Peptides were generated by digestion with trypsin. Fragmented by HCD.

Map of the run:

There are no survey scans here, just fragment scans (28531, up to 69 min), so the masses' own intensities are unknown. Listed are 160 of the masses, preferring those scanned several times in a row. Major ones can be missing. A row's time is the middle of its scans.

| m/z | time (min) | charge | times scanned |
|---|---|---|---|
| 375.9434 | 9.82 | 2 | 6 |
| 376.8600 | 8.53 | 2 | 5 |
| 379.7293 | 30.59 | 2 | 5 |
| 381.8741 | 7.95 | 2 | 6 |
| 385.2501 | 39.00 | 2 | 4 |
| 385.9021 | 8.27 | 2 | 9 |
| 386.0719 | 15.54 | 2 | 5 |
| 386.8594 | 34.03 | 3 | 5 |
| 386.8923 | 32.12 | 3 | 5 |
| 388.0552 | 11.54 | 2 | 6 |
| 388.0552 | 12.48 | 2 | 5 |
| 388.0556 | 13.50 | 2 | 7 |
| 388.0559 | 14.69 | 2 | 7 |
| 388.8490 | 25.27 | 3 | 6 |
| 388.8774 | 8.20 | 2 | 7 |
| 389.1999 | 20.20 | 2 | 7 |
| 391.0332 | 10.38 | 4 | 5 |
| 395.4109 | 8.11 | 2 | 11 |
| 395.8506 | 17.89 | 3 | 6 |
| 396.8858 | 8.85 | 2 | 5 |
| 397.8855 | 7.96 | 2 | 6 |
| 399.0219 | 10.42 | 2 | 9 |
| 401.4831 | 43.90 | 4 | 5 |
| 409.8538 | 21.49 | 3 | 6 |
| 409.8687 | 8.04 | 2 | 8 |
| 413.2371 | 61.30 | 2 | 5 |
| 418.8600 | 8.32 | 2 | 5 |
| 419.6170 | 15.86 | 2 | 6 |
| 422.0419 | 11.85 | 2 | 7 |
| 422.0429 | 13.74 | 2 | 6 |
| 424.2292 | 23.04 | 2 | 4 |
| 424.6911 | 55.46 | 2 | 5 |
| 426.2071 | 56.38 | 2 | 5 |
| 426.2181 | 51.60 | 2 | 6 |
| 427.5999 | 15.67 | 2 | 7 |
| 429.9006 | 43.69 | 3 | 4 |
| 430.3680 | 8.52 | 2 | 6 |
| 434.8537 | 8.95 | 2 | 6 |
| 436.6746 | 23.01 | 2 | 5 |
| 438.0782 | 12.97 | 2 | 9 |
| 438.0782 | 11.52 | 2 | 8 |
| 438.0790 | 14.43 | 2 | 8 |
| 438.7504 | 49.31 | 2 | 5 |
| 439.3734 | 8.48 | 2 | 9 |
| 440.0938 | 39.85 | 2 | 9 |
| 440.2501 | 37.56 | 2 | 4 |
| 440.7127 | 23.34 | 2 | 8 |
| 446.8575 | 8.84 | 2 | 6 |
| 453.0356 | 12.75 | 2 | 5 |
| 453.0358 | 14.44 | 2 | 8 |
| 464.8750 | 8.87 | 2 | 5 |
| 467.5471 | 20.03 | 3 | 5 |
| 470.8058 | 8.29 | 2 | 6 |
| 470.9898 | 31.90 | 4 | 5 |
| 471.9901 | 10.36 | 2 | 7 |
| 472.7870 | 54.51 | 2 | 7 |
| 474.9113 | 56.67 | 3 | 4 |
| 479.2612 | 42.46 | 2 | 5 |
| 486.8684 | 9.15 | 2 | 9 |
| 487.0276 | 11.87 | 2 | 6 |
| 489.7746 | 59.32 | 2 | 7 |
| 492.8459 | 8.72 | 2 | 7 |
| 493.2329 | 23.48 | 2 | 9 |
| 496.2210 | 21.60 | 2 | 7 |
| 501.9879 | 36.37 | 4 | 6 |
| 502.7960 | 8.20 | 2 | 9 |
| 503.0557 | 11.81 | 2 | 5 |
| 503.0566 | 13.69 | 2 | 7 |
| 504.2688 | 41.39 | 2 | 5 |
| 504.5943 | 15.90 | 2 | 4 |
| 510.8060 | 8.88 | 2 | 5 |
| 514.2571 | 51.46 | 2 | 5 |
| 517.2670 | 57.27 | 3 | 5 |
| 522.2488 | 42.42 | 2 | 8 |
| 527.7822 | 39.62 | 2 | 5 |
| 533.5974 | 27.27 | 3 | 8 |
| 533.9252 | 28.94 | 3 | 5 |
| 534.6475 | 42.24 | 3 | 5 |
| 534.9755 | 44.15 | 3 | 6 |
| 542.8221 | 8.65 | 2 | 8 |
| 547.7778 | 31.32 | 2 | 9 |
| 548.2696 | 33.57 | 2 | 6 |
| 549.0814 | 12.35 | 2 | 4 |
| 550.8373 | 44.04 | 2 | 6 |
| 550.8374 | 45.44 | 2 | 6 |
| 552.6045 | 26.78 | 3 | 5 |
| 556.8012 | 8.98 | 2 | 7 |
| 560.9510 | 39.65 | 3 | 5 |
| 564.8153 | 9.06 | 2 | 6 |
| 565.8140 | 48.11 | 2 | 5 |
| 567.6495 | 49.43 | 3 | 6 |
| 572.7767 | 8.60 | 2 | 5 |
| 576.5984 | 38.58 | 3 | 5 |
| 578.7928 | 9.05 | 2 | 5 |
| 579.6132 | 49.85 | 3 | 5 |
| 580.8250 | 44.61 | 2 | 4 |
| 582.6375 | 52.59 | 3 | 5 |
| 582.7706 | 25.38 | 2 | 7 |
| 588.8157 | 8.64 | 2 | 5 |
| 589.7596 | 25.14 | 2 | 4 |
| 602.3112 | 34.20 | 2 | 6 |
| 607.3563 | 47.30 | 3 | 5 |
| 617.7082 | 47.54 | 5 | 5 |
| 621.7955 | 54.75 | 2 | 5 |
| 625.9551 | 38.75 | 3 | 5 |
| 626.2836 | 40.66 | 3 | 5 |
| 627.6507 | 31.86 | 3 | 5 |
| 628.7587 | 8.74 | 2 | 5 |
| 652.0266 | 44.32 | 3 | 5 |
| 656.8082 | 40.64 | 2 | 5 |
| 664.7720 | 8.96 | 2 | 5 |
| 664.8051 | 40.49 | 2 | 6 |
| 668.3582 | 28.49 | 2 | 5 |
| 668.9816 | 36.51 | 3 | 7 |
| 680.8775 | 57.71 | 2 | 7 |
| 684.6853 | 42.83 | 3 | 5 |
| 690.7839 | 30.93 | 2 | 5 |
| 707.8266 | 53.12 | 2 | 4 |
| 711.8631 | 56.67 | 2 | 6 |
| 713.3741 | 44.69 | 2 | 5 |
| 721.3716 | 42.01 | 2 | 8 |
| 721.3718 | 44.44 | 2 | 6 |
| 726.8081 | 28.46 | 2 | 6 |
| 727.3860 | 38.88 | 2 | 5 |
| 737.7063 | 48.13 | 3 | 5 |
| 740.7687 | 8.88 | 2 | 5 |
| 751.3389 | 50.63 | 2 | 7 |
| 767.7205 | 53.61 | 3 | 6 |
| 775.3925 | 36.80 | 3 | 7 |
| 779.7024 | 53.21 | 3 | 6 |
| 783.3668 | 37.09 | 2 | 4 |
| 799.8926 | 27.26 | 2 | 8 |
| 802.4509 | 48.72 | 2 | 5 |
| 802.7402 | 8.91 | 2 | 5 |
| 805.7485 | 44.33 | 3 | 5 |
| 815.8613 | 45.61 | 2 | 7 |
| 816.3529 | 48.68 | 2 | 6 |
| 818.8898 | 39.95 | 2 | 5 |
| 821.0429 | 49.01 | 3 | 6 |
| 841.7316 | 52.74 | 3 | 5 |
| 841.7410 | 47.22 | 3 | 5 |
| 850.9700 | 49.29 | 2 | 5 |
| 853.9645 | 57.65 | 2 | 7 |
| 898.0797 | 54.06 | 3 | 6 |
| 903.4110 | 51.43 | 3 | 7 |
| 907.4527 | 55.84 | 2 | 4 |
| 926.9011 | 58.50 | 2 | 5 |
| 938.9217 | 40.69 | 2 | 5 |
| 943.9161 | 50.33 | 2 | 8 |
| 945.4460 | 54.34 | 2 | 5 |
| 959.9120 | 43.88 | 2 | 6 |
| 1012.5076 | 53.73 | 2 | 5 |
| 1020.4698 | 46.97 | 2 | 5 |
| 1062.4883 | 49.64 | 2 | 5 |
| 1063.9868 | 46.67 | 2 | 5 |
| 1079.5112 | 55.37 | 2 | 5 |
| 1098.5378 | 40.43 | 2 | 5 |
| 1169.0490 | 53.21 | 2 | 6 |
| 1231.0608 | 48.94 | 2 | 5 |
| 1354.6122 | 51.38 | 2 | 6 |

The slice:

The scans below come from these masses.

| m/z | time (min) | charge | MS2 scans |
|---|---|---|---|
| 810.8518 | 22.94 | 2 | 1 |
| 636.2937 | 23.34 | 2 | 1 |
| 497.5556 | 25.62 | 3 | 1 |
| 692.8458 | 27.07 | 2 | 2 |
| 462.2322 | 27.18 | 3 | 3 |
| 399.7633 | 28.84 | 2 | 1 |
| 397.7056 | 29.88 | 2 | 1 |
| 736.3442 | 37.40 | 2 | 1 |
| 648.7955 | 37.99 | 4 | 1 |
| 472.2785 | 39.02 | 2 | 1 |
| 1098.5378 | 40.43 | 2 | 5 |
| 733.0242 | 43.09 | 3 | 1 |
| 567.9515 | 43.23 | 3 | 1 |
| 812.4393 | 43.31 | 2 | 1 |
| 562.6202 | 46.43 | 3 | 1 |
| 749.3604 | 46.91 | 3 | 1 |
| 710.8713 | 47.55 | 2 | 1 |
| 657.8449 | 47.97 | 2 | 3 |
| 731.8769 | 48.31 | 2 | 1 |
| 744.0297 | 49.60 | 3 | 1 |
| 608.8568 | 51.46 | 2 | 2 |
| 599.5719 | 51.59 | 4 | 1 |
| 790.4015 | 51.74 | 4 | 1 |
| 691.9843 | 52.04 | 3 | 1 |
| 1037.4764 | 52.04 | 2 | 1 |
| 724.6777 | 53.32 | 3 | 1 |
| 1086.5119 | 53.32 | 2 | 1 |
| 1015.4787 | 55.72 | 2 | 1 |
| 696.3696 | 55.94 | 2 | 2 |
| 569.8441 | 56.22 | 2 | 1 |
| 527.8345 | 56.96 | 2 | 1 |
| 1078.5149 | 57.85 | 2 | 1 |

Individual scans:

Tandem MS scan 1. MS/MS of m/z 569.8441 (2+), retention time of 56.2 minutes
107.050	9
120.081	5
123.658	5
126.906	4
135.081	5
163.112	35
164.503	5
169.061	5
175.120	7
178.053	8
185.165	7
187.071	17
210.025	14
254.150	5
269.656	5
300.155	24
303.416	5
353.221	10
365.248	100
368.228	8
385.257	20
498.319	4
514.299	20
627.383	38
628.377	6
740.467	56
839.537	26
Peak annotations: b2-H2O at 169.061; y1 at 175.120; b2 at 187.071; b3 at 300.155; y3-NH3 at 368.228; y3 at 385.257; y4 at 514.299; y5 at 627.383; y6 at 740.467; y7 at 839.537
Top hit: EGLVLLEPLR
Confidence in the match: confident
Next best: nothing close

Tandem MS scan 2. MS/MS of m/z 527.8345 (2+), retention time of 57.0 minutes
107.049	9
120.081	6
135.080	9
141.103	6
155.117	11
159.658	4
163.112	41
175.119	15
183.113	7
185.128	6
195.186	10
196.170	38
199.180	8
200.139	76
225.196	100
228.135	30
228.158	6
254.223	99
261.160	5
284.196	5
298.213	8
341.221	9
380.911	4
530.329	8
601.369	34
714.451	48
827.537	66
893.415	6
Peak annotations: y1 at 175.119; IA internal at 185.128; a2 at 200.139; b2 at 228.135; IIA internal at 298.213; b3 at 341.221; y4 at 530.329; y5 at 601.369; y6 at 714.451; y7 at 827.537
Top hit: NIIIALIER
Confidence in the match: confident
Next best: nothing close

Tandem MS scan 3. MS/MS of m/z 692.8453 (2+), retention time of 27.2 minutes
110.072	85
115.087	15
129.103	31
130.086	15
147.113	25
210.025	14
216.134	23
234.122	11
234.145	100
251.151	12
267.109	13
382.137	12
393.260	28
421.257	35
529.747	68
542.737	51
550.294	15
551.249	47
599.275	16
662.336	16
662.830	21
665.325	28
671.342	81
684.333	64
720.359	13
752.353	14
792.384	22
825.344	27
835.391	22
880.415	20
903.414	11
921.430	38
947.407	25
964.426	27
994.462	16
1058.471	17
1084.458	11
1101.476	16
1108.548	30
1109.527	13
Peak annotations: imm. H at 110.072; y1-H2O at 129.103; y1-NH3 at 130.086; y1 at 147.113; y2-H2O at 216.134; y2 at 234.145; IH internal at 251.151; HE internal at 267.109; HED internal at 382.137; a4 at 393.260; b4 at 421.257; y9-NH3^2 at 542.737; b5 at 550.294; y9^2 at 551.249; y10-NH3^2 at 599.275; b6 at 665.325; precursor-NH3^2 at 684.333; y6 at 720.359; b7 at 752.353; y7 at 835.391; b8 at 880.415; y8-NH3 at 947.407; y8 at 964.426; b9 at 994.462; y9-NH3 at 1084.458; y9 at 1101.476
Top hit: LGIHEDSQNR(cit)SK
Confidence in the match: fairly confident
Next best: nothing close

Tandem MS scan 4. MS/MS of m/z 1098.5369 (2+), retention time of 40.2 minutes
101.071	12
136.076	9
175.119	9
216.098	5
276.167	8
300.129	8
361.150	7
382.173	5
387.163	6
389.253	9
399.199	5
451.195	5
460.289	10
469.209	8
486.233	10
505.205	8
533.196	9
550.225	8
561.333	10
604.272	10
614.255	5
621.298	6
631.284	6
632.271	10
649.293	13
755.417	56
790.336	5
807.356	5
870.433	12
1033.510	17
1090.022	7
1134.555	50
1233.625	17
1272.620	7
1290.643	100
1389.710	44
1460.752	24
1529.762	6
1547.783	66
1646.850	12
Peak annotations: imm. Q at 101.071; imm. Y at 136.076; y1 at 175.119; SQ internal at 216.098; y2 at 276.167; QGN internal at 300.129; b3-H2O at 361.150; SQGN internal at 387.163; y3 at 389.253; QGNV internal at 399.199; y4 at 460.289; b5-NH3 at 533.196; b5 at 550.225; y5 at 561.333; a6 at 621.298; b6-H2O at 631.284; b6-NH3 at 632.271; b6 at 649.293; y7 at 755.417; b8-NH3 at 790.336; b8 at 807.356; y9 at 1033.510; precursor-NH3^2 at 1090.022; y10 at 1134.555; y11 at 1233.625; y12 at 1290.643; y13 at 1389.710; y14 at 1460.752; y15-H2O at 1529.762; y15 at 1547.783; y16 at 1646.850
Top hit: YSQGNVSAVGVTYDGHTALTR
Confidence in the match: confident
Next best: nothing close

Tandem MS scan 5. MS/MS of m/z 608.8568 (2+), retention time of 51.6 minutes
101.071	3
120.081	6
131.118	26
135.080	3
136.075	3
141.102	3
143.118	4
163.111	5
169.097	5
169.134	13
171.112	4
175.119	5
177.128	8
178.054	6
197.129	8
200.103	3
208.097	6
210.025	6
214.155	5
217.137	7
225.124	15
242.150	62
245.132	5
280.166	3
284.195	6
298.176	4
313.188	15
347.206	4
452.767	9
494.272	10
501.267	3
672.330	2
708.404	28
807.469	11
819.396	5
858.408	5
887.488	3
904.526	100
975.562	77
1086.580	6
Peak annotations: imm. Q at 101.071; imm. F at 120.081; AP-CO internal at 141.102; AP internal at 169.097; PV-CO internal at 169.134; y1 at 175.119; PV internal at 197.129; QA internal at 200.103; a2 at 214.155; b2-NH3 at 225.124; b2 at 242.150; PVT-H2O internal at 280.166; PVT internal at 298.176; b3 at 313.188; y3 at 347.206; y8^2 at 452.767; y4 at 494.272; y6 at 708.404; y7 at 807.469; y8 at 904.526; y9 at 975.562
Top hit: LQAPVTLFTAR
Confidence in the match: confident
Next best: nothing close
Further peaks fit a co-eluting peptide: GILLFGNPEQK, charge 2, m/z 608.34; its peaks: b2 at 171.112; b3 at 284.195; y4 at 501.267; y6 at 672.330; y7 at 819.396

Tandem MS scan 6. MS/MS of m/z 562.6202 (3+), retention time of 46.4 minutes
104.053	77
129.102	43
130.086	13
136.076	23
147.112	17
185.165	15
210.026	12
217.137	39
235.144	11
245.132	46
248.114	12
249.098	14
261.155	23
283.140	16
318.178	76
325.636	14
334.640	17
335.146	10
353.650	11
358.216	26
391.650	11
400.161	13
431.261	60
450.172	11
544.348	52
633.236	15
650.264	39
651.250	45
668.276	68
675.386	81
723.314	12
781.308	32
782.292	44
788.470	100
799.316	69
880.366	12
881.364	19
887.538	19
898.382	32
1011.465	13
Peak annotations: imm. M at 104.053; y1-H2O at 129.102; y1-NH3 at 130.086; y1 at 147.112; IM-CO internal at 217.137; IM internal at 245.132; b2-H2O at 248.114; b2-NH3 at 249.098; y2 at 261.155; y3 at 318.178; b6-H2O^2 at 325.636; b6^2 at 334.640; b3-H2O at 335.146; IML internal at 358.216; b7-NH3^2 at 391.650; b7^2 at 400.161; y4 at 431.261; b4-NH3 at 450.172; y5 at 544.348; b6-H2O at 650.264; b6-NH3 at 651.250; b6 at 668.276; y6 at 675.386; b7-H2O at 781.308; b7-NH3 at 782.292; y7 at 788.470; b7 at 799.316; b8-H2O at 880.366; b8-NH3 at 881.364; y8 at 887.538; b8 at 898.382; b9 at 1011.465
Top hit: QHSNSNMVIMLIGNK
Confidence in the match: confident
Next best: nothing close

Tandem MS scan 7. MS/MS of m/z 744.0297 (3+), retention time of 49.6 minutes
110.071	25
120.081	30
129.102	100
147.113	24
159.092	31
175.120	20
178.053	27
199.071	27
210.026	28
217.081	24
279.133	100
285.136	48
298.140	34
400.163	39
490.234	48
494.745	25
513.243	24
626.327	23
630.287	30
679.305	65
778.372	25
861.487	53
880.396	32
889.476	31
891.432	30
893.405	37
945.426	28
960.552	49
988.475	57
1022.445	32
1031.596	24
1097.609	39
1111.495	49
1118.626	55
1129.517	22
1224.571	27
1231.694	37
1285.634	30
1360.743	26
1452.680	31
Peak annotations: imm. H at 110.071; y1-H2O at 129.102; y1 at 147.113; b2-H2O at 199.071; b2 at 217.081; b3-H2O at 298.140; y4 at 490.234; y9^2 at 494.745; y8 at 891.432; b8 at 945.426; y9 at 988.475; b10-H2O at 1111.495; b10 at 1129.517; b11-H2O at 1224.571; y12 at 1285.634
Top hit: DTVYEVHTPSLPSNLSPMDK
Confidence in the match: fairly confident
Next best: nothing close
Further peaks fit a co-eluting peptide: KELSAVTFPDIIR, charge 2, m/z 744.92; its peaks: y1 at 175.120; y7 at 861.487; y8 at 960.552; y10 at 1118.626; y12 at 1360.743

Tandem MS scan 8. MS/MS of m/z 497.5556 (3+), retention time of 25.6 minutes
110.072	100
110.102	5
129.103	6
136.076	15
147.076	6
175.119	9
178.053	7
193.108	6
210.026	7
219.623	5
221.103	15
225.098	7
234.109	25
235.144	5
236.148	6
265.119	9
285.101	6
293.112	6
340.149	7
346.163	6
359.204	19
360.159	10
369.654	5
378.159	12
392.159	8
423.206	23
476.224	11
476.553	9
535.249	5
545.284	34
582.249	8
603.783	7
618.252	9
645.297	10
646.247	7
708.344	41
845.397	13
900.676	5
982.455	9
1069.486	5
Peak annotations: imm. H at 110.072; imm. Y at 136.076; y1 at 175.119; b2-CH4SO at 221.103; HS internal at 225.098; b2 at 285.101; y5-NH3^2 at 346.163; y3 at 359.204; b6^2 at 392.159; y6^2 at 423.206; precursor-CH4SO^3 at 476.224; y8^2 at 535.249; y4 at 545.284; b5-CH4SO at 582.249; y9^2 at 603.783; a5 at 618.252; b5 at 646.247; y5 at 708.344; y6 at 845.397; y7 at 982.455; y8 at 1069.486
Top hit: HM(ox)HSHHYWPSR
Confidence in the match: confident
Next best: nothing close

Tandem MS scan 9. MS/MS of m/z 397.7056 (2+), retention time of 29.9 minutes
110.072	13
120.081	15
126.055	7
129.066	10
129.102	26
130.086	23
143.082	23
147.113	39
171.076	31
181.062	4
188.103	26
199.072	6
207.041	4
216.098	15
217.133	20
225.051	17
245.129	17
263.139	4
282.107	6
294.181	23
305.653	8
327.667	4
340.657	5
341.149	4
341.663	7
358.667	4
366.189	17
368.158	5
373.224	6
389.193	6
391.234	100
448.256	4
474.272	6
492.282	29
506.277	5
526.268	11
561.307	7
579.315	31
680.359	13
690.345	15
Peak annotations: imm. F at 120.081; y1-H2O at 129.102; y1-NH3 at 130.086; y1 at 147.113; a2 at 188.103; b2-NH3 at 199.072; b2 at 216.098; PF-CO internal at 217.133; PF internal at 245.129; y2 at 294.181; y3-H2O at 373.224; precursor-NH3^2 at 389.193; y3 at 391.234; y4-H2O at 474.272; y4 at 492.282; y5-H2O at 561.307; y5 at 579.315; y6 at 680.359
Top hit: NTSTPFK
Confidence in the match: confident
Next best: nothing close

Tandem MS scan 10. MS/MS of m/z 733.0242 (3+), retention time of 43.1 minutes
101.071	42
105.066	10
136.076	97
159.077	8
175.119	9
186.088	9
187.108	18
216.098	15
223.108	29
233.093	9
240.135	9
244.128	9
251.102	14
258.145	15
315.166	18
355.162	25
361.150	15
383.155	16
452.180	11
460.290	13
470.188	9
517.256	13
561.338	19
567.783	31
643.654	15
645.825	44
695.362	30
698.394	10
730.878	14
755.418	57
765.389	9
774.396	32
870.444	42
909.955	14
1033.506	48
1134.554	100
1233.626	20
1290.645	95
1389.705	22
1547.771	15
Against scan 4, this peptide measures about 0.99 Da heavier. Recurring here: that scan's y5, y7, y9, y10, y11, y12, y13 and y15.
Peak annotations: imm. Q at 101.071; imm. Y at 136.076; SA internal at 159.077; y1 at 175.119; QG internal at 186.088; VS internal at 187.108; SQ internal at 216.098; a2 at 223.108; b2-H2O at 233.093; VSA-H2O internal at 240.135; b2 at 251.102; VSA internal at 258.145; SAVG internal at 315.166; b3-H2O at 361.150; y4 at 460.290; y9^2 at 517.256; y5 at 561.338; y10^2 at 567.783; y12^2 at 645.825; y13^2 at 695.362; y6 at 698.394; y14^2 at 730.878; y7 at 755.418; y15-H2O^2 at 765.389; y15^2 at 774.396; y8 at 870.444; y18^2 at 909.955; y9 at 1033.506; y10 at 1134.554; y11 at 1233.626; y12 at 1290.645; y13 at 1389.705; y15 at 1547.771
Top hit: YSQGN(deam)VSAVGVTYDGHTALTR
Confidence in the match: fairly confident
Next best: nothing close

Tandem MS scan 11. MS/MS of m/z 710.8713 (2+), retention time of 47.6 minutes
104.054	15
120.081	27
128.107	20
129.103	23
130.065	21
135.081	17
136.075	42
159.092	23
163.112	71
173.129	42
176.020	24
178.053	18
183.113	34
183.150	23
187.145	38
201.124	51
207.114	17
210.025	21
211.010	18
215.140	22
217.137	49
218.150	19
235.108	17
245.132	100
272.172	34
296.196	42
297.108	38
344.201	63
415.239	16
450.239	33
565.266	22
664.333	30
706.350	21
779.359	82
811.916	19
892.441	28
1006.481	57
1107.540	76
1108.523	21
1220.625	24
Peak annotations: imm. M at 104.054; y1-H2O at 129.103; a2 at 173.129; b2-H2O at 183.113; TL-CO internal at 187.145; b2 at 201.124; TL internal at 215.140; y2 at 218.150; b3-H2O at 296.196; y4 at 450.239; y5 at 565.266; y6 at 664.333; y7 at 779.359; y8 at 892.441; y9 at 1006.481; y10 at 1107.540; y11 at 1220.625
Top hit: VTLTNIDVDTMAK
Confidence in the match: confident
Next best: nothing close

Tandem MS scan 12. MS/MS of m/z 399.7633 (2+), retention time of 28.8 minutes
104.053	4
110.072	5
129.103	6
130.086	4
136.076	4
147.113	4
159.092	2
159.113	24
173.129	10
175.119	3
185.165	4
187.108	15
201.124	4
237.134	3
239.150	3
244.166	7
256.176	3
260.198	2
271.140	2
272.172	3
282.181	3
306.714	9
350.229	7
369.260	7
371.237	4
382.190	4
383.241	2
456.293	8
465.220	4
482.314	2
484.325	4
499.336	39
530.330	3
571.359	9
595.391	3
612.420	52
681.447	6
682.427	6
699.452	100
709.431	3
Peak annotations: y1-H2O at 129.103; y1-NH3 at 130.086; y1 at 147.113; a2 at 159.113; SL-CO internal at 173.129; b2 at 187.108; SL internal at 201.124; y2 at 244.166; VR internal at 256.176; b3-H2O at 282.181; y5^2 at 306.714; y6^2 at 350.229; LVR internal at 369.260; y3-NH3 at 383.241; SLVR internal at 456.293; y4 at 499.336; y5-NH3 at 595.391; y5 at 612.420; y6-H2O at 681.447; y6-NH3 at 682.427; y6 at 699.452
Top hit: VSLVRPK
Confidence in the match: confident
Next best: nothing close

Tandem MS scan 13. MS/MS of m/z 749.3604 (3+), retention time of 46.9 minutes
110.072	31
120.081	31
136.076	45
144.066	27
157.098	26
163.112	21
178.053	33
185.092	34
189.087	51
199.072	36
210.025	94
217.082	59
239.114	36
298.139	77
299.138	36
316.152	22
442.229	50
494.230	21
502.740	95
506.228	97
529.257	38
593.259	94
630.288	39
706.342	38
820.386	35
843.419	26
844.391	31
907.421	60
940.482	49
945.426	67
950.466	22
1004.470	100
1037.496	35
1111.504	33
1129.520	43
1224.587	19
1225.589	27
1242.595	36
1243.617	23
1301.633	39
Relative to scan 7, this peptide measures about 15.99 Da heavier. Recurring here: that scan's b2, b8 and b10. Shifted by that mass, divided by the ion's charge: that scan's y4 to 506.228, y8 to 907.421, y9 to 1004.470, y9^2 to 502.740, y12 to 1301.633.
Peak annotations: imm. H at 110.072; imm. Y at 136.076; PS-CO internal at 157.098; PS internal at 185.092; a2 at 189.087; b2-H2O at 199.072; b2 at 217.082; HT internal at 239.114; b3-H2O at 298.139; b3 at 316.152; y4-CH4SO at 442.229; y9-NH3^2 at 494.230; y9^2 at 502.740; y4 at 506.228; y5-CH4SO at 529.257; y5 at 593.259; y6 at 706.342; y7 at 820.386; y8-CH4SO at 843.419; b7 at 844.391; y8 at 907.421; b8 at 945.426; y9 at 1004.470; b10-H2O at 1111.504; b10 at 1129.520; b11-H2O at 1224.587; b11-H2O iso1 at 1225.589; b11 at 1242.595; y12 at 1301.633
Top hit: DTVYEVHTPSLPSNLSPM(ox)DK
Confidence in the match: confident
Next best: nothing close

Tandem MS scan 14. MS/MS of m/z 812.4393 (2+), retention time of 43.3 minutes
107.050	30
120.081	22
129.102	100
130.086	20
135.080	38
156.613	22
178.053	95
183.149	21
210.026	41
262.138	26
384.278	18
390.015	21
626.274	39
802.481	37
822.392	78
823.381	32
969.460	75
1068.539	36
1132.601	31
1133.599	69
Peak annotations: imm. F at 120.081; y1-H2O at 129.102; y1-NH3 at 130.086; y2 at 262.138; y5 at 626.274; b7 at 802.481; y7 at 822.392; y8 at 969.460; y9 at 1068.539
Top hit: KLNTVVFPVSYNDK
Confidence in the match: fairly confident
Next best: nothing close

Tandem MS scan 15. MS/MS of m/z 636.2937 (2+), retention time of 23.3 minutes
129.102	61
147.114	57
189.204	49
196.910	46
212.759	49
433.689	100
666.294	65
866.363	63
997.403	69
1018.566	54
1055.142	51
Peak annotations: y1-H2O at 129.102; y1 at 147.114; b7^2 at 433.689; b5 at 666.294; b7 at 866.363; b8 at 997.403
Top hit: HRQEDEAMQK
Confidence in the match: fairly confident
Next best: nothing close

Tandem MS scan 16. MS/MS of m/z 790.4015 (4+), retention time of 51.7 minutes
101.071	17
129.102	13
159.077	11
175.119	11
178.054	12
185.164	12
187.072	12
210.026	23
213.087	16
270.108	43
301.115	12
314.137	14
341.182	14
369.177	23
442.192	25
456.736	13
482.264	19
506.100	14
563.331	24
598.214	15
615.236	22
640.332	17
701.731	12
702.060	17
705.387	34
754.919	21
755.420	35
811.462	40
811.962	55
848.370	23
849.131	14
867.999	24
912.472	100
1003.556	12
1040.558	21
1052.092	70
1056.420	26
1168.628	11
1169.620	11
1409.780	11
Peak annotations: imm. Q at 101.071; a2 at 159.077; y1 at 175.119; b2 at 187.072; PD internal at 213.087; PGD internal at 270.108; GDQ internal at 301.115; PDT internal at 314.137; PGDV internal at 369.177; QPDT internal at 442.192; y7^2 at 456.736; PGDVI internal at 482.264; y4 at 563.331; b6-NH3 at 598.214; b6 at 615.236; y10-NH3^2 at 640.332; y18^3 at 701.731; y18^3 iso1 at 702.060; y11^2 at 705.387; y12^2 at 754.919; y12^2 iso1 at 755.420; y13^2 at 811.462; y13^2 iso1 at 811.962; y14^2 at 867.999; y7 at 912.472; y17^2 at 1003.556; y8 at 1040.558; y18^2 at 1052.092; b10 at 1056.420; y9 at 1168.628; y11 at 1409.780
Top hit: GEGDQQPDTQPGDVIIVLQQKPHDIFQR
Confidence in the match: fairly confident
Next best: nothing close

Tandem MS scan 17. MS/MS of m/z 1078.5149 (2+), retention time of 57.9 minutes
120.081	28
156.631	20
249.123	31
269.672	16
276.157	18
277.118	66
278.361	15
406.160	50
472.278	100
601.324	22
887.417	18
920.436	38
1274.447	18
Peak annotations: imm. F at 120.081; a2 at 249.123; y2 at 276.157; b2 at 277.118; b3 at 406.160; y4 at 472.278; y5 at 601.324; y8 at 920.436
Top hit: FEELN(deam)ADLFRSTMEPVEK
Confidence in the match: fairly confident
Next best: nothing close

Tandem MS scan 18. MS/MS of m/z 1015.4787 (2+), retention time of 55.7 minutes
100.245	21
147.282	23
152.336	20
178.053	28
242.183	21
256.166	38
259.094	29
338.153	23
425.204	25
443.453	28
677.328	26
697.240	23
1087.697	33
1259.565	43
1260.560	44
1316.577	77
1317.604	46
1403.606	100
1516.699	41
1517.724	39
Peak annotations: IAA internal at 256.166; b2 at 259.094; b4-H2O at 425.204; y10 at 1259.565; y10 iso1 at 1260.560; y11 at 1316.577; y12 at 1403.606; y13 at 1516.699
Top hit: EEIAALSGPSEFNEFYAR
Confidence in the match: fairly confident
Next best: nothing close

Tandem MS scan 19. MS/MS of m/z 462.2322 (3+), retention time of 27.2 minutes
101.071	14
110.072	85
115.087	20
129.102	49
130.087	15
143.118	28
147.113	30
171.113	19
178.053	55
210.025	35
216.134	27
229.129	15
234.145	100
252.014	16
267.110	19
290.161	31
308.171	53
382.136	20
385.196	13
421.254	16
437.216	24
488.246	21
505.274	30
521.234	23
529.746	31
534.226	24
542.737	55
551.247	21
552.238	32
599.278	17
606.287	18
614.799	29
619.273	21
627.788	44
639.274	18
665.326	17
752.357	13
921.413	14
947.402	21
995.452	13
The same neutral mass as scan 3, at another charge and at about the same time. Shared peaks include that scan's b4, b6, b7, y1, y2 and y9^2.
Peak annotations: imm. Q at 101.071; imm. H at 110.072; y1-H2O at 129.102; y1-NH3 at 130.087; a2 at 143.118; y1 at 147.113; b2 at 171.113; y2-H2O at 216.134; y2 at 234.145; HE internal at 267.110; GIH internal at 308.171; HED internal at 382.136; b4 at 421.254; GIHE internal at 437.216; y4-NH3 at 488.246; y4 at 505.274; y9-NH3^2 at 542.737; y9^2 at 551.247; y10-NH3^2 at 599.278; y11-NH3^2 at 627.788; b6 at 665.326; b7 at 752.357; y8-NH3 at 947.402
Top hit: LGIHEDSQNR(cit)SK
Confidence in the match: fairly confident
Next best: nothing close

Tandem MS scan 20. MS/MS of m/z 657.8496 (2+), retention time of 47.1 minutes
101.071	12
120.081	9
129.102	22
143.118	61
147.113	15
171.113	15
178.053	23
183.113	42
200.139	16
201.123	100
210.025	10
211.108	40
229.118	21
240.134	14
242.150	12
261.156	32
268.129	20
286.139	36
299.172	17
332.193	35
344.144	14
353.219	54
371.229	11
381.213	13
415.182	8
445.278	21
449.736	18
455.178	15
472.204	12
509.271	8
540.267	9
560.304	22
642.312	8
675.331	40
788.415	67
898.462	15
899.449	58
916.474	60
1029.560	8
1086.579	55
Peak annotations: imm. Q at 101.071; y1-H2O at 129.102; GI-CO internal at 143.118; y1 at 147.113; GI internal at 171.113; a2 at 201.123; b2-H2O at 211.108; b2 at 229.118; IQ internal at 242.150; y2 at 261.156; b3-H2O at 268.129; b3 at 286.139; GIQ internal at 299.172; y3 at 332.193; LDD internal at 344.144; b4-H2O at 381.213; DDIA internal at 415.182; y4 at 445.278; y8-H2O^2 at 449.736; QLDD internal at 472.204; b5-H2O at 509.271; y5 at 560.304; y6 at 675.331; y7 at 788.415; y8-H2O at 898.462; y8-NH3 at 899.449; y8 at 916.474; y9 at 1029.560; y10 at 1086.579
Top hit: EVGIQLDDIANK
Confidence in the match: confident
Next best: nothing close

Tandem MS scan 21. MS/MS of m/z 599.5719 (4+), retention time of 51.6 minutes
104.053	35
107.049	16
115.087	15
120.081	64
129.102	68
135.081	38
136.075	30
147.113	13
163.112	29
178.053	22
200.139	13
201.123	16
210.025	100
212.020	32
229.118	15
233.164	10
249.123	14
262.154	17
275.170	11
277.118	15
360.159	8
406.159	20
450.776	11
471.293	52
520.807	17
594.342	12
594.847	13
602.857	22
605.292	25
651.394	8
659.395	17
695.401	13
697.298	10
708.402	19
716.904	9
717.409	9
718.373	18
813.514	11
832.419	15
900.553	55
Peak annotations: imm. M at 104.053; imm. F at 120.081; y1-H2O at 129.102; y1 at 147.113; b2 at 200.139; DL-CO internal at 201.123; DL internal at 229.118; FE-CO internal at 249.123; y2 at 275.170; FE internal at 277.118; MDL internal at 360.159; FEE internal at 406.159; y8^2 at 450.776; y4 at 471.293; y9-NH3^2 at 520.807; y10-NH3^2 at 594.342; y10-NH3^2 iso1 at 594.847; y10^2 at 602.857; b5 at 605.292; y11^2 at 659.395; y12-NH3^2 at 708.402; y12^2 at 716.904; y12^2 iso1 at 717.409; b6 at 718.373; y7 at 813.514; b7 at 832.419; y8 at 900.553
Top hit: AKFEELNMDLFR(cit)STLKPVQK
Confidence in the match: fairly confident
Next best: nothing close

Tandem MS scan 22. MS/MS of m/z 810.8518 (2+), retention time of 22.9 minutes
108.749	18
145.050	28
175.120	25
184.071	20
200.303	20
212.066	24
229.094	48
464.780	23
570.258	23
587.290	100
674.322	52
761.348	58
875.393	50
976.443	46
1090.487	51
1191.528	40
Peak annotations: y1 at 175.120; b2-NH3 at 212.066; b2 at 229.094; y5-NH3 at 570.258; y5 at 587.290; y6 at 674.322; y7 at 761.348; y8 at 875.393; y9 at 976.443; y10 at 1090.487; y11 at 1191.528
Top hit: NNSNTNTNSSPNSNR
Confidence in the match: confident
Next best: nothing close

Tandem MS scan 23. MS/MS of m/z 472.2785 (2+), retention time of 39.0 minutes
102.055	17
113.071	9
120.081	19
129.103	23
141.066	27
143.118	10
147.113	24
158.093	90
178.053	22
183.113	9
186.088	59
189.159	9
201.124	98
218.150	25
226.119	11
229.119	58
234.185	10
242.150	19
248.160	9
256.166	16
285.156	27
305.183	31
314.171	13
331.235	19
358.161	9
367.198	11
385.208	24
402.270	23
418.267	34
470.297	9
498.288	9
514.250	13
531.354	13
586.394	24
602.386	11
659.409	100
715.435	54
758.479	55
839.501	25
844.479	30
Peak annotations: imm. E at 102.055; y1-H2O at 129.103; y1 at 147.113; a2 at 201.124; y2 at 218.150; b2 at 229.119; LAA internal at 256.166; ELA internal at 314.171; y3 at 331.235; b3 at 358.161; ELAA internal at 385.208; y4 at 402.270; y6 at 586.394; y7 at 715.435; y8 at 844.479
Top hit: VEELAAIAK
Confidence in the match: confident
Next best: nothing close

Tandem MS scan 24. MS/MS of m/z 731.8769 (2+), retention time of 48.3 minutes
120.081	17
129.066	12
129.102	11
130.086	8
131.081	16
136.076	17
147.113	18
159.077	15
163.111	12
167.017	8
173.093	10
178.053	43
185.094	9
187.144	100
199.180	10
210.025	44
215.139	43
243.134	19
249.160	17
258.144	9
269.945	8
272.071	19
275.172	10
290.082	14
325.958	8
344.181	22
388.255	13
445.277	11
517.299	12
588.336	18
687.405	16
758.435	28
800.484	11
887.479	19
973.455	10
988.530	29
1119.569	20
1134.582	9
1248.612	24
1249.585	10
Peak annotations: y1-H2O at 129.102; y1-NH3 at 130.086; y1 at 147.113; a2 at 187.144; b2 at 215.139; LE internal at 243.134; y2-NH3 at 258.144; y2 at 275.172; b3 at 344.181; y3 at 388.255; y4 at 517.299; y5 at 588.336; y7 at 758.435; y8 at 887.479; y9 at 988.530; y10 at 1119.569; y11 at 1248.612
Top hit: TLEMTEGIAELQK
Confidence in the match: confident
Next best: nothing close

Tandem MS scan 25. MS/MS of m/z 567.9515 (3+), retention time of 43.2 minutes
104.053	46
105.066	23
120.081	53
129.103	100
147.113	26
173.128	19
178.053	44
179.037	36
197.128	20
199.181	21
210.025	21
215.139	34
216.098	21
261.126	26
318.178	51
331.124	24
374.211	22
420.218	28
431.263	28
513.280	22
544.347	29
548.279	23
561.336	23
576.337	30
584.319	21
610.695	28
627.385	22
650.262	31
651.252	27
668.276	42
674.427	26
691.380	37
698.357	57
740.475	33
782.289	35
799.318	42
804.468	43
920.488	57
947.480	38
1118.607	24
Against scan 6, this peptide measures about 15.99 Da heavier. The peaks in common include that scan's b6, b7, y1, y3, y4 and y5. Shifted by that mass: that scan's y6 to 691.380, y7 to 804.468.
Peak annotations: imm. M at 104.053; y1-H2O at 129.103; y1 at 147.113; y3 at 318.178; IM(ox)L internal at 374.211; y4 at 431.263; y5 at 544.347; y6-CH4SO at 627.385; b6-H2O at 650.262; b6-NH3 at 651.252; b6 at 668.276; y6 at 691.380; b7-NH3 at 782.289; b7 at 799.318; y7 at 804.468
Top hit: QHSNSNMVIM(ox)LIGNK
Confidence in the match: confident
Next best: nothing close

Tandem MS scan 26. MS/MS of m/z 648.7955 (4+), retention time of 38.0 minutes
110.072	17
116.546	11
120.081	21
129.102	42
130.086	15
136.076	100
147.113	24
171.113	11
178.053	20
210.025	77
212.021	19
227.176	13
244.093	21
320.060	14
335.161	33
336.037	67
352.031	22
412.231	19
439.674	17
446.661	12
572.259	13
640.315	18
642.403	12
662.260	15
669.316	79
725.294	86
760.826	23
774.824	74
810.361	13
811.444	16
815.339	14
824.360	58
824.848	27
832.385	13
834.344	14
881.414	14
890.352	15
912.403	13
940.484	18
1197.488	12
Peak annotations: imm. H at 110.072; y1-H2O at 129.102; y1-NH3 at 130.086; imm. Y at 136.076; y1 at 147.113; y6^2 at 335.161; y4 at 412.231; y5 at 572.259; b5 at 662.260; y6 at 669.316; b12^2 at 725.294; b13^2 at 774.824; b14^2 at 824.360; y7 at 832.385; b10 at 1197.488
Top hit: RDETC(cam)LDYSGHDVVLYPC(cam)HGAK
Confidence in the match: confident
Next best: nothing close

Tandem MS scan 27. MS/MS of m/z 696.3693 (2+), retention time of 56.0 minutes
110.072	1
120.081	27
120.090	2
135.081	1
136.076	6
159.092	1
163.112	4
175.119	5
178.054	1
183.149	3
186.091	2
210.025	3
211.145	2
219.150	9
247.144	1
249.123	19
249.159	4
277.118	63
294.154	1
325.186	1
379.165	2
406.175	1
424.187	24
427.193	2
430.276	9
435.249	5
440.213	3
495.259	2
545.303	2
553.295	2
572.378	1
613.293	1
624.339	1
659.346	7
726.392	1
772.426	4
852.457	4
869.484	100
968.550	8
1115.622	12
Peak annotations: imm. F at 120.081; y1 at 175.119; PI-CO internal at 183.149; PI internal at 211.145; FV-CO internal at 219.150; FV internal at 247.144; a2 at 249.123; b2 at 277.118; PIN internal at 325.186; b3-H2O at 406.175; b3 at 424.187; y4 at 430.276; y8^2 at 435.249; PIND internal at 440.213; y5 at 545.303; PINDI internal at 553.295; PINDIA internal at 624.339; y6 at 659.346; y7 at 772.426; y8-NH3 at 852.457; y8 at 869.484; y9 at 968.550; y10 at 1115.622
Top hit: FEFVPINDIAAR
Confidence in the match: confident
Next best: nothing close

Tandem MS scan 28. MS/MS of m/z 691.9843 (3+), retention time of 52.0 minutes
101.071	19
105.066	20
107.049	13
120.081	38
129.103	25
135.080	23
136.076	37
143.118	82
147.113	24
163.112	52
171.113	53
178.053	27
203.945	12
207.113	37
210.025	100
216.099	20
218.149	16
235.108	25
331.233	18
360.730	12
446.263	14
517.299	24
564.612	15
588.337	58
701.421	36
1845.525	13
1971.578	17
Peak annotations: imm. Q at 101.071; imm. F at 120.081; y1-H2O at 129.103; imm. Y at 136.076; a2 at 143.118; y1 at 147.113; b2 at 171.113; SF-CO internal at 207.113; y2 at 218.149; SF internal at 235.108; y3 at 331.233; y4 at 446.263; y5 at 517.299; y6 at 588.337; y7 at 701.421
Top hit: AVSFYDGDQDM(ox)QLAADLAK
Confidence in the match: fairly confident
Next best: nothing close

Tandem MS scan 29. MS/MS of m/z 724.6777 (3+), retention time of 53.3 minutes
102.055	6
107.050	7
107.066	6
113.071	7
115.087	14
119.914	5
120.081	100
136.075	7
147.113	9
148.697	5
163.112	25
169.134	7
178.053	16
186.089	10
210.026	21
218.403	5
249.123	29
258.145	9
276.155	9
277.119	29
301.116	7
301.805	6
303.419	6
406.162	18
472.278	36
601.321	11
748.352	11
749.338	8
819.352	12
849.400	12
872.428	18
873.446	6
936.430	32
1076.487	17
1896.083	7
Relative to scan 17, this peptide measures about 16.00 Da heavier. Shared peaks include that scan's b2, b3, y2, y4 and y5. Shifted by that mass: that scan's y8 to 936.430.
Peak annotations: imm. E at 102.055; imm. F at 120.081; y1 at 147.113; a2 at 249.123; y2-H2O at 258.145; y2 at 276.155; b2 at 277.119; b3 at 406.162; y4 at 472.278; y5 at 601.321; y6 at 748.352; y7 at 849.400; y8 at 936.430
Top hit: FEELN(deam)ADLFRSTM(ox)EPVEK
Confidence in the match: leaning
Next best: FEELNADLFRSTM(ox)EPVEK isolated at M+1, doubtful
The 1 Da shift has two readings: isotope or deamidation.

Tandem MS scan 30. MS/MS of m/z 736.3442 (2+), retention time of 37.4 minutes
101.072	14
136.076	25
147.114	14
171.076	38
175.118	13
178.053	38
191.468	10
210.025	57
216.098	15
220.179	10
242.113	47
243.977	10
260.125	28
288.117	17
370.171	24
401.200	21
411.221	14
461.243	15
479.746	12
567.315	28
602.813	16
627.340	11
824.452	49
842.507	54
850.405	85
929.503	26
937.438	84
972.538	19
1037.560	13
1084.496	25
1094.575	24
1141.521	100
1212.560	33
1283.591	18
Peak annotations: imm. Y at 136.076; b2-H2O at 171.076; y1 at 175.118; b3-H2O at 242.113; b3 at 260.125; b5-H2O at 370.171; y4 at 461.243; y7 at 850.405; y8 at 937.438; y9 at 1084.496; y10 at 1141.521; y11 at 1212.560; y12 at 1283.591
Top hit: STAAGFSPEYTANR
Confidence in the match: confident
Next best: nothing close

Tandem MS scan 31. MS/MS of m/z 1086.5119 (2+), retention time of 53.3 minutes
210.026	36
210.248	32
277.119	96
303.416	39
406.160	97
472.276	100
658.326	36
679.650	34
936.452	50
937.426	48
Compared with scan 17, the neutral mass is about 15.99 Da heavier. Shared peaks include that scan's b2, b3 and y4.
Peak annotations: b2 at 277.119; b3 at 406.160; y4 at 472.276; y8 at 936.452
Top hit: FEELN(deam)ADLFRSTM(ox)EPVEK
Confidence in the match: tentative
Next best: nothing close

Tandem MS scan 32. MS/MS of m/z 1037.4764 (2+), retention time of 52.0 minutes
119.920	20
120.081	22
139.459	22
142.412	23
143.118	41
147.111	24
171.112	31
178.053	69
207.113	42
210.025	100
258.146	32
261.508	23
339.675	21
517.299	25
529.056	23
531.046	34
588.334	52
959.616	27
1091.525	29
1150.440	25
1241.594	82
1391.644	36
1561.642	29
The same neutral mass as scan 28, in a different charge state and at about the same time. The peaks in common include scan 28's b2, y1, y5 and y6.
Peak annotations: imm. F at 120.081; a2 at 143.118; y1 at 147.111; b2 at 171.112; b3 at 258.146; y5 at 517.299; y6 at 588.334; y10 at 1091.525; y13 at 1391.644
Top hit: AVSFYDGDQDM(ox)QLAADLAK
Confidence in the match: fairly confident
Next best: nothing close

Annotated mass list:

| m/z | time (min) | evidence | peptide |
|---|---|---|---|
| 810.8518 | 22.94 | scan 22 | NNSNTNTNSSPNSNR |
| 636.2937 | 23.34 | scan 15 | HRQEDEAMQK |
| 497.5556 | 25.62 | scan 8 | HM(ox)HSHHYWPSR |
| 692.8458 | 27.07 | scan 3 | LGIHEDSQNR(cit)SK |
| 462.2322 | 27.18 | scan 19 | LGIHEDSQNR(cit)SK |
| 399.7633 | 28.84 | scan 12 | VSLVRPK |
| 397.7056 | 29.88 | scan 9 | NTSTPFK |
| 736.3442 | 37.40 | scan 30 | STAAGFSPEYTANR |
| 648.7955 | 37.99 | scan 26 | RDETC(cam)LDYSGHDVVLYPC(cam)HGAK |
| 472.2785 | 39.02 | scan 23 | VEELAAIAK |
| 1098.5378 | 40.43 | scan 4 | YSQGNVSAVGVTYDGHTALTR |
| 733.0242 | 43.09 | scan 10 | YSQGN(deam)VSAVGVTYDGHTALTR |
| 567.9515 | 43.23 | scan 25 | QHSNSNMVIM(ox)LIGNK |
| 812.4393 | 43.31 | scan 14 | KLNTVVFPVSYNDK |
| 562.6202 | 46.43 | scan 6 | QHSNSNMVIMLIGNK |
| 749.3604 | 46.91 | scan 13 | DTVYEVHTPSLPSNLSPM(ox)DK |
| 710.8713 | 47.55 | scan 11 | VTLTNIDVDTMAK |
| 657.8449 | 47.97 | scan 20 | EVGIQLDDIANK |
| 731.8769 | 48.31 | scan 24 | TLEMTEGIAELQK |
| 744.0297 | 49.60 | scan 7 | DTVYEVHTPSLPSNLSPMDK |
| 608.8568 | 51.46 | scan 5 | LQAPVTLFTAR |
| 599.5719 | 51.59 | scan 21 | AKFEELNMDLFR(cit)STLKPVQK |
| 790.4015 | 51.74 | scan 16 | GEGDQQPDTQPGDVIIVLQQKPHDIFQR |
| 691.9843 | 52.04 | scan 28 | AVSFYDGDQDM(ox)QLAADLAK |
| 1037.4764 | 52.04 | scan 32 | AVSFYDGDQDM(ox)QLAADLAK |
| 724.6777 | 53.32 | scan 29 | FEELN(deam)ADLFRSTM(ox)EPVEK (uncertain) |
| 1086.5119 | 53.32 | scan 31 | FEELN(deam)ADLFRSTM(ox)EPVEK (uncertain) |
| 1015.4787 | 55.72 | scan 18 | EEIAALSGPSEFNEFYAR |
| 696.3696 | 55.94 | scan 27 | FEFVPINDIAAR |
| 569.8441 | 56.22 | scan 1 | EGLVLLEPLR |
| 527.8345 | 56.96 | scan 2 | NIIIALIER |
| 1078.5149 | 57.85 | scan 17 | FEELN(deam)ADLFRSTMEPVEK |